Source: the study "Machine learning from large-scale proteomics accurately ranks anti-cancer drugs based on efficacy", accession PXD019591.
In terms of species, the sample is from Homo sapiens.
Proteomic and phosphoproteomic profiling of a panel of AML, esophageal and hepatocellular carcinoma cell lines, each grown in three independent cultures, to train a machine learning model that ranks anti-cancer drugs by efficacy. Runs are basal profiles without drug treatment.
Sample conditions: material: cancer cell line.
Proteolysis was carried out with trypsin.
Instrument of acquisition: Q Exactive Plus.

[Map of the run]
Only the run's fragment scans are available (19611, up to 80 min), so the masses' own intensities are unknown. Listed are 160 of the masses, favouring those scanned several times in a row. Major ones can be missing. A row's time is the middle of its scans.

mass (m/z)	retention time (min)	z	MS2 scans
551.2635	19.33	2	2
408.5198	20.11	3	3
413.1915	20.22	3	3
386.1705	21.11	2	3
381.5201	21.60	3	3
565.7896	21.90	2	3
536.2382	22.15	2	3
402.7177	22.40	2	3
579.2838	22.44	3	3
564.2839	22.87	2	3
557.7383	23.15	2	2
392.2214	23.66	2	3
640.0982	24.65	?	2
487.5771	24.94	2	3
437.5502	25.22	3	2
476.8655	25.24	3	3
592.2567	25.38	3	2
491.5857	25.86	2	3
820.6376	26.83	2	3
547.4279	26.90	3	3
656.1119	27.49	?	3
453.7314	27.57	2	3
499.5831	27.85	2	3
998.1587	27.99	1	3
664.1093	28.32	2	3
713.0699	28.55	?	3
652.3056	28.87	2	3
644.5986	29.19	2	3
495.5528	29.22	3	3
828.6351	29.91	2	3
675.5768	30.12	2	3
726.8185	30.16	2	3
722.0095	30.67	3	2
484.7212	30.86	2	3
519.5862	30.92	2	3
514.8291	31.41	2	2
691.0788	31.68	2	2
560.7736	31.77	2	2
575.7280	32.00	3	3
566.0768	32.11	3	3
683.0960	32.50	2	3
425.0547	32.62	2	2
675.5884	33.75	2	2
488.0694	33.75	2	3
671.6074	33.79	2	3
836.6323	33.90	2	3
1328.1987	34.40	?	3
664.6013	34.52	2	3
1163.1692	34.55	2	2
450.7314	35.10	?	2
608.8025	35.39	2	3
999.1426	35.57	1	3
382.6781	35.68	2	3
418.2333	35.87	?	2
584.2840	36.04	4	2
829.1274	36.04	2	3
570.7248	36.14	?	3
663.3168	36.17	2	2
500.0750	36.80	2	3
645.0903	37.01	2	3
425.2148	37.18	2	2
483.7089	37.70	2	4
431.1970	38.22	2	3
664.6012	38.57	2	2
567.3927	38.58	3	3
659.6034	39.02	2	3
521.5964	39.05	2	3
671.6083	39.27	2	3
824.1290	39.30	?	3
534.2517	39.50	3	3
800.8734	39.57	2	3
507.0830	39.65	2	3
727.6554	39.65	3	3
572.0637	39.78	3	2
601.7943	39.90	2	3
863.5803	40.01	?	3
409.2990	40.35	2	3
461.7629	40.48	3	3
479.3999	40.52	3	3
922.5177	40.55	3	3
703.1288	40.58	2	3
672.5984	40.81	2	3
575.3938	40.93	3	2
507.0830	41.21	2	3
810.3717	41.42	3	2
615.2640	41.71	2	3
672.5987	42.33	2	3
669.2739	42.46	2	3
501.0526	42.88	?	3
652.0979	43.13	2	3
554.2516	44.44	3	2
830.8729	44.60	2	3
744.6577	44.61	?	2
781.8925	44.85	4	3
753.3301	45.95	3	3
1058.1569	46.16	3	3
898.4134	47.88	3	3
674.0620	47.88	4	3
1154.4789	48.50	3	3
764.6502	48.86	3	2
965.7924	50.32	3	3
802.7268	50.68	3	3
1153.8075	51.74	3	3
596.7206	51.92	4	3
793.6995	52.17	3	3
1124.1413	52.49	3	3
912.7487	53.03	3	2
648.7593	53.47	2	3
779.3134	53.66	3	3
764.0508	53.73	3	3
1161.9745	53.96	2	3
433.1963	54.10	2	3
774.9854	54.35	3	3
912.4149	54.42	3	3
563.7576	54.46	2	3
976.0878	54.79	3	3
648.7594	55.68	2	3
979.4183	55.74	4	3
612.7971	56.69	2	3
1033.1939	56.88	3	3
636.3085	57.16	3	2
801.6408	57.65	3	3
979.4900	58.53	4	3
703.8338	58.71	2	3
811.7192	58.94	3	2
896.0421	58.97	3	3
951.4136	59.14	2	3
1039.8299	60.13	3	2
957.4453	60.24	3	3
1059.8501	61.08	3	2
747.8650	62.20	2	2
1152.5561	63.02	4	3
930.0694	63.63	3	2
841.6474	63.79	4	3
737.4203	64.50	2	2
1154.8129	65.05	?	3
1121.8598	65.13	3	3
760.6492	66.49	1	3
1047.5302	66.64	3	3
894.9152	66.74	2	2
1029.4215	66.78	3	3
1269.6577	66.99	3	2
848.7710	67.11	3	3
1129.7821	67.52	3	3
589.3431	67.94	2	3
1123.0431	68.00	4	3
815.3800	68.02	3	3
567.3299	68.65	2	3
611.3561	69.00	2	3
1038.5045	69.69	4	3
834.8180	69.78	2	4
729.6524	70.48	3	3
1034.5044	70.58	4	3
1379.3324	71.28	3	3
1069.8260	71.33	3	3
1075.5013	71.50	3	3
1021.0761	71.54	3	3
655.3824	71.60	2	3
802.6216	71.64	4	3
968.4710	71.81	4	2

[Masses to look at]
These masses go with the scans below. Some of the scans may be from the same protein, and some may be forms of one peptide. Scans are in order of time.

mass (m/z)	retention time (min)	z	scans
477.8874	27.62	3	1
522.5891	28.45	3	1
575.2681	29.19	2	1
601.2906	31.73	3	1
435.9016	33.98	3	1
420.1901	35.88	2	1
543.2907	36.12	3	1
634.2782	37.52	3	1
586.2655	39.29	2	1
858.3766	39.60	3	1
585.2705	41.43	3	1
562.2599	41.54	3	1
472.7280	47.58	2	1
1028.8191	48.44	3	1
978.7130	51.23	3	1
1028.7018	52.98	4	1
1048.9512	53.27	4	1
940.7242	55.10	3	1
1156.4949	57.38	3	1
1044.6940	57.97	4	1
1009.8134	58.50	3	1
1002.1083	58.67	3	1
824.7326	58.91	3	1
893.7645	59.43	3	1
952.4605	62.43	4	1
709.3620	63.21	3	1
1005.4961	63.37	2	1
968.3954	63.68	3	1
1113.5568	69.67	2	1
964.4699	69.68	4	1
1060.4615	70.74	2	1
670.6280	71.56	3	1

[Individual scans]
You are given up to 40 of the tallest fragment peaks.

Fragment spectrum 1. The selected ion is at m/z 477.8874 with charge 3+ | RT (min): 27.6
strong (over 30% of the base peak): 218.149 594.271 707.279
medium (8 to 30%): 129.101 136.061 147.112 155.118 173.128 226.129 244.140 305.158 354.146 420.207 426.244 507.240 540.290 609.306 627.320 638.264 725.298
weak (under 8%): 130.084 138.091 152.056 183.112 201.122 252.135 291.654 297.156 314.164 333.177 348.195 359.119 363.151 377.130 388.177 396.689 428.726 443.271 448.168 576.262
Candidate: RSS[+79.9663]LNSISSSDAK - fair, 70%; else RS[+79.9663]SLNSISSSDAK - speculative, 30%
Protein: Dual specificity calcium/calmodulin-dependent 3',5'-cyclic nucleotide phosphodiesterase 1C (PDE1C, Q14123)
Fragment annotation under the best match:
129.101  y1-H2O
130.084  y1-NH3
147.112  y1
201.122  y2-NH3
218.149  y2
226.129  b2-H2O
244.140  b2
314.164  b6-H3PO4++
333.177  y3
354.146  b6-H2O++
363.151  b6++
377.130  int. SSSD
420.207  y4
426.244  b4-H3PO4
507.240  y5
540.290  b5-H3PO4
576.262  y6-H2O
594.271  y6
627.320  b6-H3PO4
638.264  b5
707.279  b6-H2O
725.298  b6

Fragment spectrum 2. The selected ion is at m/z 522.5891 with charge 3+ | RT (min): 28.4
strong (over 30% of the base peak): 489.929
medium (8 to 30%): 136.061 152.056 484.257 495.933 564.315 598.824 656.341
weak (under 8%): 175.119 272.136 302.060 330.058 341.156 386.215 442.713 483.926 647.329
Candidate: RDS[+79.9663]GVGASLTRPNR - fair, 80%; else RDSGVGAS[+79.9663]LTRPNR - speculative, 5%; else none of these - speculative, 15%
Protein: StAR-related lipid transfer protein 13 (STARD13, Q9Y3M8)
Fragment annotation under the best match:
175.119  y1
272.136  b2
341.156  b3-H3PO4
386.215  y3
489.929  precursor-H3PO4+++
564.315  y11++
598.824  y12-H3PO4++
647.329  b13-H3PO4++
656.341  y13-H3PO4++

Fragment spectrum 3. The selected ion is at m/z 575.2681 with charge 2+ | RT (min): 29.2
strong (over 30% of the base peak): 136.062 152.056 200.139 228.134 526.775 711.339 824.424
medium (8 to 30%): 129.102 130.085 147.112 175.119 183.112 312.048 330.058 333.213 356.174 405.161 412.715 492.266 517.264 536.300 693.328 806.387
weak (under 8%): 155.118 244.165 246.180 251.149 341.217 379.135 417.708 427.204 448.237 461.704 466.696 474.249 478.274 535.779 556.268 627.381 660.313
Candidate: NIIHGS[+79.9663]DSVK - firm, 98%
Protein: Nucleoside diphosphate kinase B (NME2, P22392) (or a close relative)
Fragment annotation:
129.102  y1-H2O
130.085  y1-NH3
147.112  y1
200.139  a2
228.134  b2
246.180  y2
251.149  int. IH
333.213  y3
341.217  b3
356.174  y7-H3PO4++
405.161  y7++
412.715  y8-H3PO4++
448.237  y4
461.704  y8++
478.274  b4
517.264  y5-H3PO4
711.339  y7-H3PO4
824.424  y8-H3PO4

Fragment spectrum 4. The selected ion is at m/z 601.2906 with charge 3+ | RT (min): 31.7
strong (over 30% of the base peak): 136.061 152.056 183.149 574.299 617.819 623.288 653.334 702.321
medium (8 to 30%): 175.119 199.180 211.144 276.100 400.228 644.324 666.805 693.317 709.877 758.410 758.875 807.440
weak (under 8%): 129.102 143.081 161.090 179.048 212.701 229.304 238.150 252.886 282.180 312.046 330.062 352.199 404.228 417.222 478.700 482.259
Candidate: STPLASPSPSPGRS[+79.9663]PQR - fair, 65%; else STPLASPSPS[+79.9663]PGRSPQR - speculative, 35%
Protein: Protein ELYS (AHCTF1, Q8WYP5)
Fragment annotation under the best match:
161.090  a2
175.119  y1
183.149  int. PL-CO
211.144  int. PL
282.180  int. PLA
400.228  y3
482.259  y9-H3PO4++
574.299  y11-H3PO4++
617.819  y12-H3PO4++
623.288  y11++
653.334  y13-H3PO4++
666.805  y12++
693.317  b14-NH3++
702.321  y13++
709.877  y14-H3PO4++
758.410  y15-H3PO4++
758.875  y14++

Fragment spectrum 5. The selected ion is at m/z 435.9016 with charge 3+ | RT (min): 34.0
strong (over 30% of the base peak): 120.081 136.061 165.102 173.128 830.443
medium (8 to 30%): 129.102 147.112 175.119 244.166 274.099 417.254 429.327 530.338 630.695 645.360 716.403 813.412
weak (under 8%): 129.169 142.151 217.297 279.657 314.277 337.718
Candidate: FQSLNADINKR - firm, 99%
Protein: Leukocyte elastase inhibitor (SERPINB1, P30740)
Fragment annotation:
120.081  immonium F
175.119  y1
417.254  y3
530.338  y4
645.360  y5
716.403  y6
813.412  y7-NH3
830.443  y7

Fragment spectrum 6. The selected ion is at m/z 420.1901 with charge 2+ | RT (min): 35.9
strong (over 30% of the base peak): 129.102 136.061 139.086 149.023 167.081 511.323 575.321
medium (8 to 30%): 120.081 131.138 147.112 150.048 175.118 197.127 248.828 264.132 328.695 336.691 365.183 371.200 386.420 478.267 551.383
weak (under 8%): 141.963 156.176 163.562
Candidate: S[+79.9663]PPLM[+15.9949]AK - firm, 99%
Protein: DENN domain-containing protein 4C (DENND4C, Q5VZ89)
Fragment annotation:
129.102  y1-H2O
147.112  y1
167.081  b2-H3PO4
264.132  b3-H3PO4
336.691  y6++
365.183  y3
371.200  precursor-H3PO4++
478.267  y4
511.323  y5-CH4SO
575.321  y5

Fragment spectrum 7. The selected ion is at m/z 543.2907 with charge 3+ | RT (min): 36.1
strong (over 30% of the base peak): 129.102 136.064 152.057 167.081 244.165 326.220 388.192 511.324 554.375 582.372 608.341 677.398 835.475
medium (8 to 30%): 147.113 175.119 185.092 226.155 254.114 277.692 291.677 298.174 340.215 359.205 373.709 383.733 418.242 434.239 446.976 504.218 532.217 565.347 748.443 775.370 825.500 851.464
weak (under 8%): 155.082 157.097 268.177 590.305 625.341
Candidate: KRPSLPSSPS[+79.9663]PGLPK - firm, 98%
Protein: Transforming growth factor beta-1-induced transcript 1 protein (TGFB1I1, O43294)
Fragment annotation:
129.102  y1-H2O
147.113  y1
155.082  int. PG
157.097  int. PS-CO
167.081  int. PS-H2O
185.092  int. PS
226.155  y2-H2O
244.165  y2
268.177  b2-NH3
298.174  int. PSL
340.215  b6++
383.733  b7++
388.192  y7++
418.242  b8-H2O++
511.324  y5
532.217  int. PS[+79.9663]PGL
554.375  a5
565.347  b5-NH3
582.372  b5
677.398  y7-H3PO4
748.443  b7-H2O
775.370  y7
835.475  b8-H2O
851.464  y9-H3PO4

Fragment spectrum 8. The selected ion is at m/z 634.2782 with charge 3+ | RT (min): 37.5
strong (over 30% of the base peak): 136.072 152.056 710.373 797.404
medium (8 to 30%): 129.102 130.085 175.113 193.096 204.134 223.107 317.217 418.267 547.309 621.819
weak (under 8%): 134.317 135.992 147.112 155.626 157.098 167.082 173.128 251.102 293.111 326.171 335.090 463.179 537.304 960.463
Candidate: TTKS[+79.9663]PSDSGYSYETIGK - tentative, 60%; else TTKSPS[+79.9663]DSGYSYETIGK - speculative, 10%; else T[+79.9663]TKSPSDSGYSYETIGK - speculative, 10%; else TTKSPSDS[+79.9663]GYSYETIGK - speculative, 10%
Protein: Microtubule-associated protein 1B (MAP1B, P46821)
Fragment annotation under the best match:
129.102  y1-H2O
130.085  y1-NH3
147.112  y1
157.098  b3-H2O++
204.134  y2
223.107  int. YS-CO
251.102  int. YS
293.111  int. YE
317.217  y3
418.267  y4
547.309  y5
710.373  y6
797.404  y7
960.463  y8

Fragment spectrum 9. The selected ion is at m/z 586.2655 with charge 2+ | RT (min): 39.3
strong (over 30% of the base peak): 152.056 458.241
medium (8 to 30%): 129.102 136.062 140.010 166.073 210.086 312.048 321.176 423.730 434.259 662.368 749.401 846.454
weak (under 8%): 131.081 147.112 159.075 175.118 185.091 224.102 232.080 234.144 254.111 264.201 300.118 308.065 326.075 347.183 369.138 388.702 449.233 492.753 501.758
Candidate: ASS[+79.9663]PSDIISSK - firm, 99%
Protein: Zinc finger protein 608 (ZNF608, Q9ULD9)
Fragment annotation:
129.102  y1-H2O
131.081  a2
147.112  y1
159.075  b2
185.091  int. PS
234.144  y2
300.118  int. PSD
308.065  b3-H2O
321.176  y3
326.075  b3
423.730  y8++
434.259  y4
458.241  y9-H3PO4++
501.758  y10-H3PO4++
662.368  y6
749.401  y7
846.454  y8

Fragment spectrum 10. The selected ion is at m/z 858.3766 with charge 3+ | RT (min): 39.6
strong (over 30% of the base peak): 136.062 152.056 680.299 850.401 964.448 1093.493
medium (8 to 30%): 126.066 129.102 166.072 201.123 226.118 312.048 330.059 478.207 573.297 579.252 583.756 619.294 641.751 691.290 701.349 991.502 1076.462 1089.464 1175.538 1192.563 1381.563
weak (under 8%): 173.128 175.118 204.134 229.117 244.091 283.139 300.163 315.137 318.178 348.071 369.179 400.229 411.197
Candidate: LSSERPSS[+79.9663]DGEGVVENGITTC[+57.0215]NGK - tentative, 50%; else LSSERPS[+79.9663]SDGEGVVENGITTC[+57.0215]NGK - tentative, 45%
Protein: Actin filament-associated protein 1 (AFAP1, Q8N556)
Fragment annotation under the best match:
129.102  y1-H2O
173.128  a2
201.123  b2
204.134  y2
229.117  int. VE
244.091  int. EN
318.178  y3
478.207  y4
573.297  b5
579.252  y5
641.751  b12++
680.299  y6
691.290  b13++
850.401  y8
964.448  y9
1076.462  y10-NH3
1093.493  y10
1175.538  y11-NH3
1192.563  y11
1381.563  b13

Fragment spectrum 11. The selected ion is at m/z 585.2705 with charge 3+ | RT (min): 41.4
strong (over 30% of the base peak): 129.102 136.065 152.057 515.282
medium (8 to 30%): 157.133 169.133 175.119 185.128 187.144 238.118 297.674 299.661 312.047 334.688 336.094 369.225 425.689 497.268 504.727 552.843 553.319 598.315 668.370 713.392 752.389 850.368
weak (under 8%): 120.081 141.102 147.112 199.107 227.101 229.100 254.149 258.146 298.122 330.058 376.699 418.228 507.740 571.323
Candidate: LAS[+79.9663]PMKPVPGT[+79.9663]PPSSK - good, 90%
Protein: Mediator of RNA polymerase II transcription subunit 1 (MED1, Q15648)
Fragment annotation:
129.102  y1-H2O
147.112  y1
157.133  a2
185.128  b2
254.149  b3-H3PO4
258.146  y5++
299.661  y6-H3PO4++
336.094  int. AS[+79.9663]P
376.699  y8-H3PO4++
418.228  y4
425.689  y8++
497.268  y5-H2O
515.282  y5
553.319  int. PMKPV
598.315  y6-H3PO4
752.389  y8-H3PO4
850.368  y8

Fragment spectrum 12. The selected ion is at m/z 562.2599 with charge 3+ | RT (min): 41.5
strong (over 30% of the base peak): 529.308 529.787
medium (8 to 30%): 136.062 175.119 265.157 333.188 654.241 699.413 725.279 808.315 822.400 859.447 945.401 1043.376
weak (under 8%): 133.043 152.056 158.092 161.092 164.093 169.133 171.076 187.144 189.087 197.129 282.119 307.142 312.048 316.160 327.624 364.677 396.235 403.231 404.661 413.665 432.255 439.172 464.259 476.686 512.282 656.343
Candidate: RGS[+79.9663]LC[+57.0215]ATC[+57.0215]GLPVTGR - firm, 99%
Protein: Transforming growth factor beta-1-induced transcript 1 protein (TGFB1I1, O43294)
Fragment annotation:
133.043  immonium C(cam)
158.092  y1-NH3
169.133  int. PV-CO
175.119  y1
197.129  int. PV
265.157  y5++
316.160  y3-NH3
327.624  b5++
333.188  y3
364.677  b7-H3PO4++
396.235  b4-H3PO4
404.661  b7-H2O++
413.665  b7++
432.255  y4
512.282  y5-NH3
529.308  y5
654.241  b5
699.413  y7
725.279  b6
808.315  b7-H2O
859.447  y8
945.401  b9-H3PO4
1043.376  b9

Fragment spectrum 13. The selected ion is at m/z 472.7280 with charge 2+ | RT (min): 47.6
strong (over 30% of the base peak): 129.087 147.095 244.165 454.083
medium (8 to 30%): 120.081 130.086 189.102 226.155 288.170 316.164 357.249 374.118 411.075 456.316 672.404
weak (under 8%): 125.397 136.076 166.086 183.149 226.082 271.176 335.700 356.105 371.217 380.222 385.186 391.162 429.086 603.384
Candidate: SSS[+79.9663]FVLPK - fair, 80%; else SS[+79.9663]SFVLPK - speculative, 10%; else S[+79.9663]SSFVLPK - speculative, 5%
Protein: Ras and Rab interactor 2 (RIN2, Q8WYP3)
Fragment annotation under the best match:
120.081  immonium F
130.086  y1-NH3
226.155  y2-H2O
244.165  y2
357.249  y3
380.222  y7-H3PO4++
391.162  b4-H3PO4
456.316  y4
603.384  y5
672.404  y6-H3PO4

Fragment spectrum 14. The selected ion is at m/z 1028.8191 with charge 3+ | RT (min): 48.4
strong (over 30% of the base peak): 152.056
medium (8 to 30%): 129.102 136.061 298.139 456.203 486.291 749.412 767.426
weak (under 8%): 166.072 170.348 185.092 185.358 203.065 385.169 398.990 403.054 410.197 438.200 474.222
Candidate: unknown

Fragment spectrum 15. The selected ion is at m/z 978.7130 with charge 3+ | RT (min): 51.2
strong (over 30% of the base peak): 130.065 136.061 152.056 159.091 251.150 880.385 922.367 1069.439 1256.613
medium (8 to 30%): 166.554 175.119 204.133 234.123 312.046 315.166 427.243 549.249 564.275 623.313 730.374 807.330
Candidate: LHKTEDGGWEWS[+79.9663]DDEFDEESEEGK - fair, 65%; else LHKT[+79.9663]EDGGWEWSDDEFDEESEEGK - speculative, 25%
Protein: Serine/threonine-protein kinase OSR1 (OXSR1, O95747)
Fragment annotation under the best match:
159.091  immonium W
204.133  y2
251.150  b2
315.166  y3-H2O
549.249  y5
807.330  y7
922.367  y8
1069.439  y9

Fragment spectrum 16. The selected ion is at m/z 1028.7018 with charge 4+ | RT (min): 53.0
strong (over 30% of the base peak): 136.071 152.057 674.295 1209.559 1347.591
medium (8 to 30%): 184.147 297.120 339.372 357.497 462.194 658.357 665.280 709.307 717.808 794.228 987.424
Candidate: [-17.0265]-QS[+79.9663]PDHPTVGAGVLHITENGPTEVDYSPSDM[+15.9949]QDSSLSHK - tentative, 40%; else [-17.0265]-QSPDHPT[+79.9663]VGAGVLHITENGPTEVDYSPSDM[+15.9949]QDSSLSHK - speculative, 10%; else [-17.0265]-QSPDHPTVGAGVLHIT[+79.9663]ENGPTEVDYSPSDM[+15.9949]QDSSLSHK - speculative, 5%; else none of these - tentative, 45%
Protein: Microtubule-associated protein 1B (MAP1B, P46821), if the peptide is right
Fragment annotation under the best match:
658.357  y6
665.280  y12-H2O++
674.295  y12++
709.307  y13-NH3++
717.808  y13++
987.424  b19++
1347.591  y12

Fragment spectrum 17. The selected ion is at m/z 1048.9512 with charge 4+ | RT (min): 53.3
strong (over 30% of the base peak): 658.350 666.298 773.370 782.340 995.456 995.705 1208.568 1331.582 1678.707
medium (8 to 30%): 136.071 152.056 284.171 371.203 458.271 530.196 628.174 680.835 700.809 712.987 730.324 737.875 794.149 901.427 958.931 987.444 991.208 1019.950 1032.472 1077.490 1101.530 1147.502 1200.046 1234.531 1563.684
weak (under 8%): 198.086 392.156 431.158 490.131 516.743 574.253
Candidate: QS[+79.9663]PDHPTVGAGVLHITENGPTEVDYS[+79.9663]PSDMQDSSLSHK - good, 85%; else none of these - speculative, 15%
Protein: Microtubule-associated protein 1B (MAP1B, P46821)
Fragment annotation:
198.086  b2-H3PO4
284.171  y2
371.203  y3
431.158  int. PSDM
490.131  b4-H2O
516.743  y9++
574.253  y10++
628.174  b5-NH3
658.350  y6
666.298  y12++
700.809  y13-H3PO4++
730.324  b21+++
773.370  y7
782.340  y14-H3PO4++
901.427  y8
958.931  b18-NH3++
987.444  b19-NH3++
1032.472  y9
1147.502  y10
1200.046  b23-H2O++
1234.531  y11
1331.582  y12
1563.684  y14-H3PO4
1678.707  y15-H3PO4

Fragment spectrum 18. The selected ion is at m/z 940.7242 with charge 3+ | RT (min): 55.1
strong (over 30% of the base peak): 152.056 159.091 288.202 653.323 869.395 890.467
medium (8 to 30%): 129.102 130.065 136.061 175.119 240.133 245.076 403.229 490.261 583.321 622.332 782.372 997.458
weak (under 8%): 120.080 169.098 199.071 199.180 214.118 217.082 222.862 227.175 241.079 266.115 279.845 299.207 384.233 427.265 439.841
Candidate: VGGLGAQGPSGSS[+79.9663]EWEDEQSEYSDIR - speculative, 30%; else VGGLGAQGPSGS[+79.9663]SEWEDEQSEYSDIR - speculative, 30%; else VGGLGAQGPS[+79.9663]GSSEWEDEQSEYSDIR - speculative, 30%
Protein: Stanniocalcin-2 (STC2, O76061)
Fragment annotation under the best match:
129.102  a2
159.091  immonium W
175.119  y1
199.071  int. SE-H2O
214.118  b3
217.082  int. SE
245.076  int. ED
288.202  y2
403.229  y3
490.261  y4
583.321  b7
622.332  b8-H2O
653.323  y5
782.372  y6
869.395  y7
997.458  y8

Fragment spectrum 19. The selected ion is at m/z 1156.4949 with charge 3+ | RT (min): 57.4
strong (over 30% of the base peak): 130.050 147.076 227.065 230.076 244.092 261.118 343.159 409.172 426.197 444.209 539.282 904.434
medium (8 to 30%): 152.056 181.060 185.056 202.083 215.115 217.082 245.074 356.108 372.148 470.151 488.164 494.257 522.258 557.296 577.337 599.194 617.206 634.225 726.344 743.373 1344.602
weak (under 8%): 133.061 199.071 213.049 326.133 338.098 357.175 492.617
Candidate: DNLTLWTSDM[+15.9949]QGDGEEQNKEALQDVEDENQ - good, 90%
Protein: 14-3-3 protein epsilon (YWHAE, P62258)
Fragment annotation:
130.050  y1-NH3
147.076  y1
202.083  a2
213.049  b2-NH3
217.082  int. ED-CO
227.065  int. ED-H2O
230.076  b2
244.092  y2-NH3
245.074  int. ED
261.118  y2
326.133  b3-NH3
343.159  b3
357.175  int. LQD
372.148  y3-H2O
426.197  b4-H2O
444.209  b4
488.164  y4-NH3
539.282  b5-H2O
557.296  b5
617.206  y5-NH3
634.225  y5
726.344  b6-NH3
743.373  b6

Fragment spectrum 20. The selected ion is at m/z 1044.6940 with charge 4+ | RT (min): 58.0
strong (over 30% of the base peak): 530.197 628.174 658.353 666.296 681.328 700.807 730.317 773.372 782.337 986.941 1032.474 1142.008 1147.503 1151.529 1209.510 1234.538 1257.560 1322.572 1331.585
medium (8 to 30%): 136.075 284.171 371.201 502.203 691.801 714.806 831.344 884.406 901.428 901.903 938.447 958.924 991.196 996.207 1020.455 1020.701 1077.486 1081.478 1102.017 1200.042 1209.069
Against scan 17, the neutral mass is about 17.03 Da lighter. Shared peaks include that scan's y6, y7, y8, y9, y10, y11, y12 and y12++.
Candidate: [-17.0265]-QS[+79.9663]PDHPTVGAGVLHITENGPTEVDYS[+79.9663]PSDMQDSSLSHK - firm, 99%
Protein: Microtubule-associated protein 1B (MAP1B, P46821)
Fragment annotation:
136.075  immonium Y
284.171  y2
371.201  y3
530.197  b5-H3PO4
628.174  b5
658.353  y6
666.296  y12++
681.328  b14-H3PO4++
700.807  y13-H3PO4++
730.317  b14++
773.372  y7
782.337  y14-H3PO4++
901.428  y8
901.903  b17++
938.447  b19-H3PO4++
958.924  b18++
1032.474  y9
1077.486  b21-H2O++
1081.478  y20-H3PO4++
1102.017  b22-H3PO4++
1142.008  b22-H2O++
1147.503  y10
1209.069  b24-H3PO4++
1234.538  y11
1322.572  b13
1331.585  y12

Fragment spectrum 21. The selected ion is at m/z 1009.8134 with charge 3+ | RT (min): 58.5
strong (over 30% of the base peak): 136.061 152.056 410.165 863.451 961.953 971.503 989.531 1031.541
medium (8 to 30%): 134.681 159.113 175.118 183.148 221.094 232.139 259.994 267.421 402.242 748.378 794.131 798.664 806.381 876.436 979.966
Candidate: SFGDKDLILPN[+0.9840]GGTPAGT[+79.9663]SSPASSSSLLNR - tentative, 60%; else none of these - tentative, 40%
Protein: Sorting nexin-30 (SNX30, Q5VWJ9), if the peptide is right
Fragment annotation:
175.118  y1
402.242  y3
748.378  b15-H2O++
806.381  y16++
863.451  y8
876.436  b8
971.503  b9-H2O
989.531  b9
1031.541  y10

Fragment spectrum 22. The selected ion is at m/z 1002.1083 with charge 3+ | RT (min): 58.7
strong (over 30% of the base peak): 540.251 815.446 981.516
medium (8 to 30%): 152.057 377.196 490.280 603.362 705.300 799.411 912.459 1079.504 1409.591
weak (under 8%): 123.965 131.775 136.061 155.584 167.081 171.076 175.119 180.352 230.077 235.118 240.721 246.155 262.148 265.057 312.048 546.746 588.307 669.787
Candidate: DMPHPLAGSSSEEAVGGDSTPS[+79.9663]PDLLMAR - good, 90%
Protein: Sorting nexin-30 (SNX30, Q5VWJ9)
Fragment annotation:
175.119  y1
230.077  int. GGD
235.118  int. PH
246.155  y2
265.057  int. PS[+79.9663]
377.196  y3
490.280  y4
540.251  y9++
603.362  y5
669.787  b13++
705.300  b14++
815.446  y7
981.516  y9-H3PO4
1079.504  y9
1409.591  b14

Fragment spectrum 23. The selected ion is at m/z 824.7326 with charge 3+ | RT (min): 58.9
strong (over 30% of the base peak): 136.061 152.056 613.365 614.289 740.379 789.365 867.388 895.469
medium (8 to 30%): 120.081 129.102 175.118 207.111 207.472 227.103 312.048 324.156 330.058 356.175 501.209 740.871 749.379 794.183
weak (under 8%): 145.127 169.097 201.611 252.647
Candidate: HEYALPLAPPEPEYAT[+79.9663]PIVER - fair, 70%; else HEYALPLAPPEPEY[+79.9663]ATPIVER - speculative, 20%
Protein: Discoidin, CUB and LCCL domain-containing protein 1 (DCBLD1, Q8N8Z6)
Fragment annotation under the best match:
169.097  int. AP
175.118  y1
227.103  int. PE
324.156  int. PPE
356.175  b6++
501.209  b4
613.365  y5
614.289  b5
740.379  y13-H3PO4++
789.365  y13++
895.469  b8

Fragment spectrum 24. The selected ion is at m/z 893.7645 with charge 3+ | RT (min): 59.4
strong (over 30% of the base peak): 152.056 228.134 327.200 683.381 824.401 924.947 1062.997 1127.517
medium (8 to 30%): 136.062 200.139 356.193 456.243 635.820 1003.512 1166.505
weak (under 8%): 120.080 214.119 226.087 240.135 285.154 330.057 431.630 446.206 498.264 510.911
Candidate: AAAAAAAATMALAAPSS[+79.9663]PTPESPTMLTK - speculative, 30%; else AAAAAAAATMALAAPSSPT[+79.9663]PESPTMLTK - speculative, 25%; else none of these - tentative, 45%
Protein: Inner centromere protein (INCENP, Q9NQS7), if the peptide is right
Fragment annotation under the best match:
214.119  b3
285.154  b4
356.193  b5
498.264  b7
635.820  y12-H3PO4++
1003.512  y9

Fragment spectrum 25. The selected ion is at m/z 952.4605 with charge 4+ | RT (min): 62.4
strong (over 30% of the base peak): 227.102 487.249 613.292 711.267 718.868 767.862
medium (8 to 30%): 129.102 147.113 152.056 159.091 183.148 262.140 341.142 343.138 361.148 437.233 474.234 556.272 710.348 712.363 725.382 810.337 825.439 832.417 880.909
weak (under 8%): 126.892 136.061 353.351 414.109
Candidate: SSWLMTSKPSALAQETSLGAPEPLSGEQLVGS[+79.9663]PQDK - good, 90%
Protein: DNA excision repair protein ERCC-6-like (ERCC6L, Q2NKX8)
Fragment annotation:
129.102  y1-H2O
147.113  y1
159.091  immonium W
227.102  int. PE
262.140  y2
343.138  b3-H2O
361.148  b3
474.234  b4
487.249  y4
556.272  y5-H3PO4
613.292  y6-H3PO4
711.267  y6
712.363  y7-H3PO4
718.868  y14-H3PO4++
767.862  y14++
810.337  y7
825.439  y8-H3PO4
880.909  y16++

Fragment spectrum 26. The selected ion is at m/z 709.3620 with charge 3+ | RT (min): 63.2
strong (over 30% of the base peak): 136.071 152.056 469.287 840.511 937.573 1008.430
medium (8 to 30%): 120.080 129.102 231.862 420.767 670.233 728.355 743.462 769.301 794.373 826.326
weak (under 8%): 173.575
Candidate: RTS[+79.9663]NMVGLSYPPAVIEALK - tentative, 60%; else RT[+79.9663]SNMVGLSYPPAVIEALK - speculative, 30%
Protein: Dual specificity calcium/calmodulin-dependent 3',5'-cyclic nucleotide phosphodiesterase 1C (PDE1C, Q14123)
Fragment annotation under the best match:
129.102  y1-H2O
420.767  y8++
469.287  y9++
670.233  b5
728.355  b7-H3PO4
743.462  y7
769.301  b6
826.326  b7
840.511  y8
937.573  y9
1008.430  b9-H2O

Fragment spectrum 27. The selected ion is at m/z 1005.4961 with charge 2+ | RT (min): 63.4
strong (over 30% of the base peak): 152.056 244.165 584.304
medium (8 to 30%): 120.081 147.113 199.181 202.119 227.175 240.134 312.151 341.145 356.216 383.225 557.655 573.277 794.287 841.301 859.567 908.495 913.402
Candidate: ILESITVSSLMAT[+79.9663]PQDPK - tentative, 50%; else ILESITVS[+79.9663]SLMATPQDPK - speculative, 15%; else ILESITVSS[+79.9663]LMATPQDPK - speculative, 15%; else ILESIT[+79.9663]VSSLMATPQDPK - speculative, 5%; else none of these - speculative, 15%
Protein: Inner centromere protein (INCENP, Q9NQS7)
Fragment annotation under the best match:
147.113  y1
199.181  a2
227.175  b2
244.165  y2
341.145  int. PQD
356.216  b3
584.304  y5

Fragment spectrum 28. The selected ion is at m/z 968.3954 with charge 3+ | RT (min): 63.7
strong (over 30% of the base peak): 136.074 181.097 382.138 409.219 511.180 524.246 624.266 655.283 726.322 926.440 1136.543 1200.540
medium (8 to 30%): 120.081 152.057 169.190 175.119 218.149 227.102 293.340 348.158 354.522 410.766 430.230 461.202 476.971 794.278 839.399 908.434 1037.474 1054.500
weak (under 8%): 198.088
Candidate: SEQSSM[+15.9949]SIEFGQES[+79.9663]PEQSLAMDFSR - tentative, 50%; else S[+79.9663]EQSSM[+15.9949]SIEFGQESPEQSLAMDFSR - speculative, 10%; else SEQS[+79.9663]SM[+15.9949]SIEFGQESPEQSLAMDFSR - speculative, 10%; else SEQSS[+79.9663]M[+15.9949]SIEFGQESPEQSLAMDFSR - speculative, 10%; else none of these - speculative, 20%
Protein: Microtubule-associated protein 1B (MAP1B, P46821), if the peptide is right
Fragment annotation under the best match:
120.081  immonium F
175.119  y1
227.102  int. PE
348.158  int. M[+15.9949]SI
409.219  y3
524.246  y4
655.283  y5
726.322  y6
839.399  y7
908.434  y8-H2O
926.440  y8
1037.474  y9-NH3
1054.500  y9

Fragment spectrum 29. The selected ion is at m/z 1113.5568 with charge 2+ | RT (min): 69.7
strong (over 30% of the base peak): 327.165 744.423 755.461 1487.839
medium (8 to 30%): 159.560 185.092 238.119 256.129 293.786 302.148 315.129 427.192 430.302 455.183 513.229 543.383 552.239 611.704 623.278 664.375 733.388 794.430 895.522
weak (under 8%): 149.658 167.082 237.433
Candidate: ADGAPSAAPPDGLLAS[+79.9663]PDLGLLK - good, 90%
Protein: Transcription factor JunD (JUND, P17535)
Fragment annotation:
167.082  int. PS-H2O
185.092  int. PS
238.119  int. APS-H2O
256.129  int. APS
315.129  b4
327.165  int. APSA
430.302  y4
543.383  y5
552.239  b7-H2O
623.278  b8-H2O
744.423  y15-H3PO4++
755.461  y7
895.522  y9-H3PO4
1487.839  y15-H3PO4

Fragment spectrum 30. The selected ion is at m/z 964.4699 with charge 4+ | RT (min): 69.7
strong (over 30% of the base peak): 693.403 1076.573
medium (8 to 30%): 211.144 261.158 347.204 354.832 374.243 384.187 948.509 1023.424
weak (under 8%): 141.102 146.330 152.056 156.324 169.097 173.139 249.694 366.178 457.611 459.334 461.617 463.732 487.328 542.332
Candidate: IFLLIQSVLASSADADHS[+79.9663]PSSQGSSEAPASQPPPQVR - speculative, 20%; else IFLLIQSVLASSADADHSPSSQGSS[+79.9663]EAPASQPPPQVR - speculative, 5%; else IFLLIQS[+79.9663]VLASSADADHSPSSQGSSEAPASQPPPQVR - speculative, 5%; else IFLLIQSVLAS[+79.9663]SADADHSPSSQGSSEAPASQPPPQVR - speculative, 5%; else none of these - fair, 65%
Protein: Condensin-2 complex subunit D3 (NCAPD3, P42695), if the peptide is right
Fragment annotation under the best match:
141.102  int. AP-CO
169.097  int. AP
261.158  b2
347.204  y6++
374.243  b3
384.187  int. PASQ
459.334  a4
487.328  b4
693.403  y6
1076.573  y10

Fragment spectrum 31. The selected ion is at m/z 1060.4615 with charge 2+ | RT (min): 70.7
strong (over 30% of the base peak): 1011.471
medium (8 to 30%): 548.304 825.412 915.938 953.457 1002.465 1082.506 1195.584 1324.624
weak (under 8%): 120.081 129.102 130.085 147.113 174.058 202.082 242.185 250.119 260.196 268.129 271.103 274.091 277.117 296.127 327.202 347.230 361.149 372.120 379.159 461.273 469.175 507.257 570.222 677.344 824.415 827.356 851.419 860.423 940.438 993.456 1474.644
Candidate: [+42.0106]-MES[+79.9663]PTKEIEEFESNSLK - good, 90%; else [+42.0106]-MESPT[+79.9663]KEIEEFESNSLK - speculative, 5%
Protein: Dual specificity calcium/calmodulin-dependent 3',5'-cyclic nucleotide phosphodiesterase 1C (PDE1C, Q14123)
Fragment annotation under the best match:
120.081  immonium F
129.102  y1-H2O
130.085  y1-NH3
147.113  y1
174.058  b1
202.082  int. SN
242.185  y2-H2O
260.196  y2
277.117  int. EF
327.202  int. PTK
347.230  y3
372.120  b3-H3PO4
461.273  y4
469.175  b4-H3PO4
548.304  y5
570.222  b5-H3PO4
677.344  y6
824.415  y7
827.356  b7-H3PO4
860.423  y15-H3PO4++
940.438  b8-H3PO4
953.457  y8
1011.471  precursor-H3PO4++
1082.506  y9
1195.584  y10
1324.624  y11
1474.644  b12-H3PO4

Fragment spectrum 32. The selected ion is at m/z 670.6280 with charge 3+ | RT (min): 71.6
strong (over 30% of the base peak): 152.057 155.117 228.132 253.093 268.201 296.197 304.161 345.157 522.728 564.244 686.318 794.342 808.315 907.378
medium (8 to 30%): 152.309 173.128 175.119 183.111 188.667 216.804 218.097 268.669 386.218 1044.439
Candidate: S[+79.9663]LINMVLDHVEDMEER - firm, 99%
Protein: DNA excision repair protein ERCC-6-like (ERCC6L, Q2NKX8)
Fragment annotation:
175.119  y1
183.111  b2-H3PO4
253.093  a2
296.197  b3-H3PO4
304.161  y2
345.157  int. NMV
522.728  y8++
564.244  y4
686.318  y11++
808.315  y6
907.378  y7
1044.439  y8

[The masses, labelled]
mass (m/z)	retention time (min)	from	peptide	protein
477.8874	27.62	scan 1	RSS[+79.9663]LNSISSSDAK (site uncertain)	PDE1C
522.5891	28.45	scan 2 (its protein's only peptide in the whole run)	RDS[+79.9663]GVGASLTRPNR (site uncertain)	STARD13 (rests on one peptide)
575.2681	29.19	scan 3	NIIHGS[+79.9663]DSVK	NME2 (or a close relative)
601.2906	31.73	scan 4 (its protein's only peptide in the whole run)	STPLASPSPSPGRS[+79.9663]PQR (site uncertain)	AHCTF1 (rests on one peptide)
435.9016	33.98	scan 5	FQSLNADINKR	SERPINB1
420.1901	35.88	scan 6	S[+79.9663]PPLM[+15.9949]AK	DENND4C
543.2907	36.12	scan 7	KRPSLPSSPS[+79.9663]PGLPK	TGFB1I1
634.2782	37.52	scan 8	TTKS[+79.9663]PSDSGYSYETIGK (site uncertain)	MAP1B
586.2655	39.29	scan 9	ASS[+79.9663]PSDIISSK	ZNF608
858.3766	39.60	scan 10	LSSERPSS[+79.9663]DGEGVVENGITTC[+57.0215]NGK (site uncertain)	AFAP1
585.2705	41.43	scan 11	LAS[+79.9663]PMKPVPGT[+79.9663]PPSSK	MED1
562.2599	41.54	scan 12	RGS[+79.9663]LC[+57.0215]ATC[+57.0215]GLPVTGR	TGFB1I1
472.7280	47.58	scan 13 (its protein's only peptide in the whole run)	SSS[+79.9663]FVLPK (site uncertain)	RIN2 (rests on one peptide)
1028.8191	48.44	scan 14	not assigned	-
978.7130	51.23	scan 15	LHKTEDGGWEWS[+79.9663]DDEFDEESEEGK (site uncertain)	OXSR1
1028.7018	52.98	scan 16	[-17.0265]-QS[+79.9663]PDHPTVGAGVLHITENGPTEVDYSPSDM[+15.9949]QDSSLSHK (only a guess)	MAP1B, if the peptide is right
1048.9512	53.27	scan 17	QS[+79.9663]PDHPTVGAGVLHITENGPTEVDYS[+79.9663]PSDMQDSSLSHK	MAP1B
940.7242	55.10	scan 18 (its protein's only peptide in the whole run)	VGGLGAQGPSGSS[+79.9663]EWEDEQSEYSDIR (site uncertain)	STC2 (rests on one peptide)
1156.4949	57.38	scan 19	DNLTLWTSDM[+15.9949]QGDGEEQNKEALQDVEDENQ	YWHAE
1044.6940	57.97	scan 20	[-17.0265]-QS[+79.9663]PDHPTVGAGVLHITENGPTEVDYS[+79.9663]PSDMQDSSLSHK	MAP1B
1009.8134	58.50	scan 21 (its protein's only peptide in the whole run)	SFGDKDLILPN[+0.9840]GGTPAGT[+79.9663]SSPASSSSLLNR (uncertain)	SNX30, if the peptide is right (rests on one peptide)
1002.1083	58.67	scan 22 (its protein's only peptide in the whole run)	DMPHPLAGSSSEEAVGGDSTPS[+79.9663]PDLLMAR	SNX30 (rests on one peptide)
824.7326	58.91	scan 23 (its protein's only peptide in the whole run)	HEYALPLAPPEPEYAT[+79.9663]PIVER (site uncertain)	DCBLD1 (rests on one peptide)
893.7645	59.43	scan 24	AAAAAAAATMALAAPSS[+79.9663]PTPESPTMLTK (only a guess)	INCENP, if the peptide is right
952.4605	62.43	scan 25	SSWLMTSKPSALAQETSLGAPEPLSGEQLVGS[+79.9663]PQDK	ERCC6L
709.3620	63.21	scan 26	RTS[+79.9663]NMVGLSYPPAVIEALK (site uncertain)	PDE1C
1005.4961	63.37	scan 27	ILESITVSSLMAT[+79.9663]PQDPK (site uncertain)	INCENP
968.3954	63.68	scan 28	SEQSSM[+15.9949]SIEFGQES[+79.9663]PEQSLAMDFSR (only a guess)	MAP1B, if the peptide is right
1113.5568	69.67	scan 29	ADGAPSAAPPDGLLAS[+79.9663]PDLGLLK	JUND
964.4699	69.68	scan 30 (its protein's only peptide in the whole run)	IFLLIQSVLASSADADHS[+79.9663]PSSQGSSEAPASQPPPQVR (only a guess)	NCAPD3, if the peptide is right (rests on one peptide)
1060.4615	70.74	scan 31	[+42.0106]-MES[+79.9663]PTKEIEEFESNSLK (site uncertain)	PDE1C
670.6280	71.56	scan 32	S[+79.9663]LINMVLDHVEDMEER	ERCC6L

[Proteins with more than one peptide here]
- Scans 1, 26 and 31: 3 peptides of Dual specificity calcium/calmodulin-dependent 3',5'-cyclic nucleotide phosphodiesterase 1C (PDE1C, Q14123). These scans cover residues 1-17, 146-164 and 467-479 of its 709 residues.
- Scans 7 and 12: 2 peptides of Transforming growth factor beta-1-induced transcript 1 protein (TGFB1I1, O43294). These scans cover residues 134-148 and 401-415 of its 461 residues.
- Scans 8, 17 and 20: 2 peptides of Microtubule-associated protein 1B (MAP1B, P46821). These scans cover residues 1665-1702 and 1912-1928 of its 2468 residues. Scans 16 and 28 may belong here too.
- Scans 25 and 32: 2 peptides of DNA excision repair protein ERCC-6-like (ERCC6L, Q2NKX8). These scans cover residues 1098-1113 and 1157-1192 of its 1250 residues.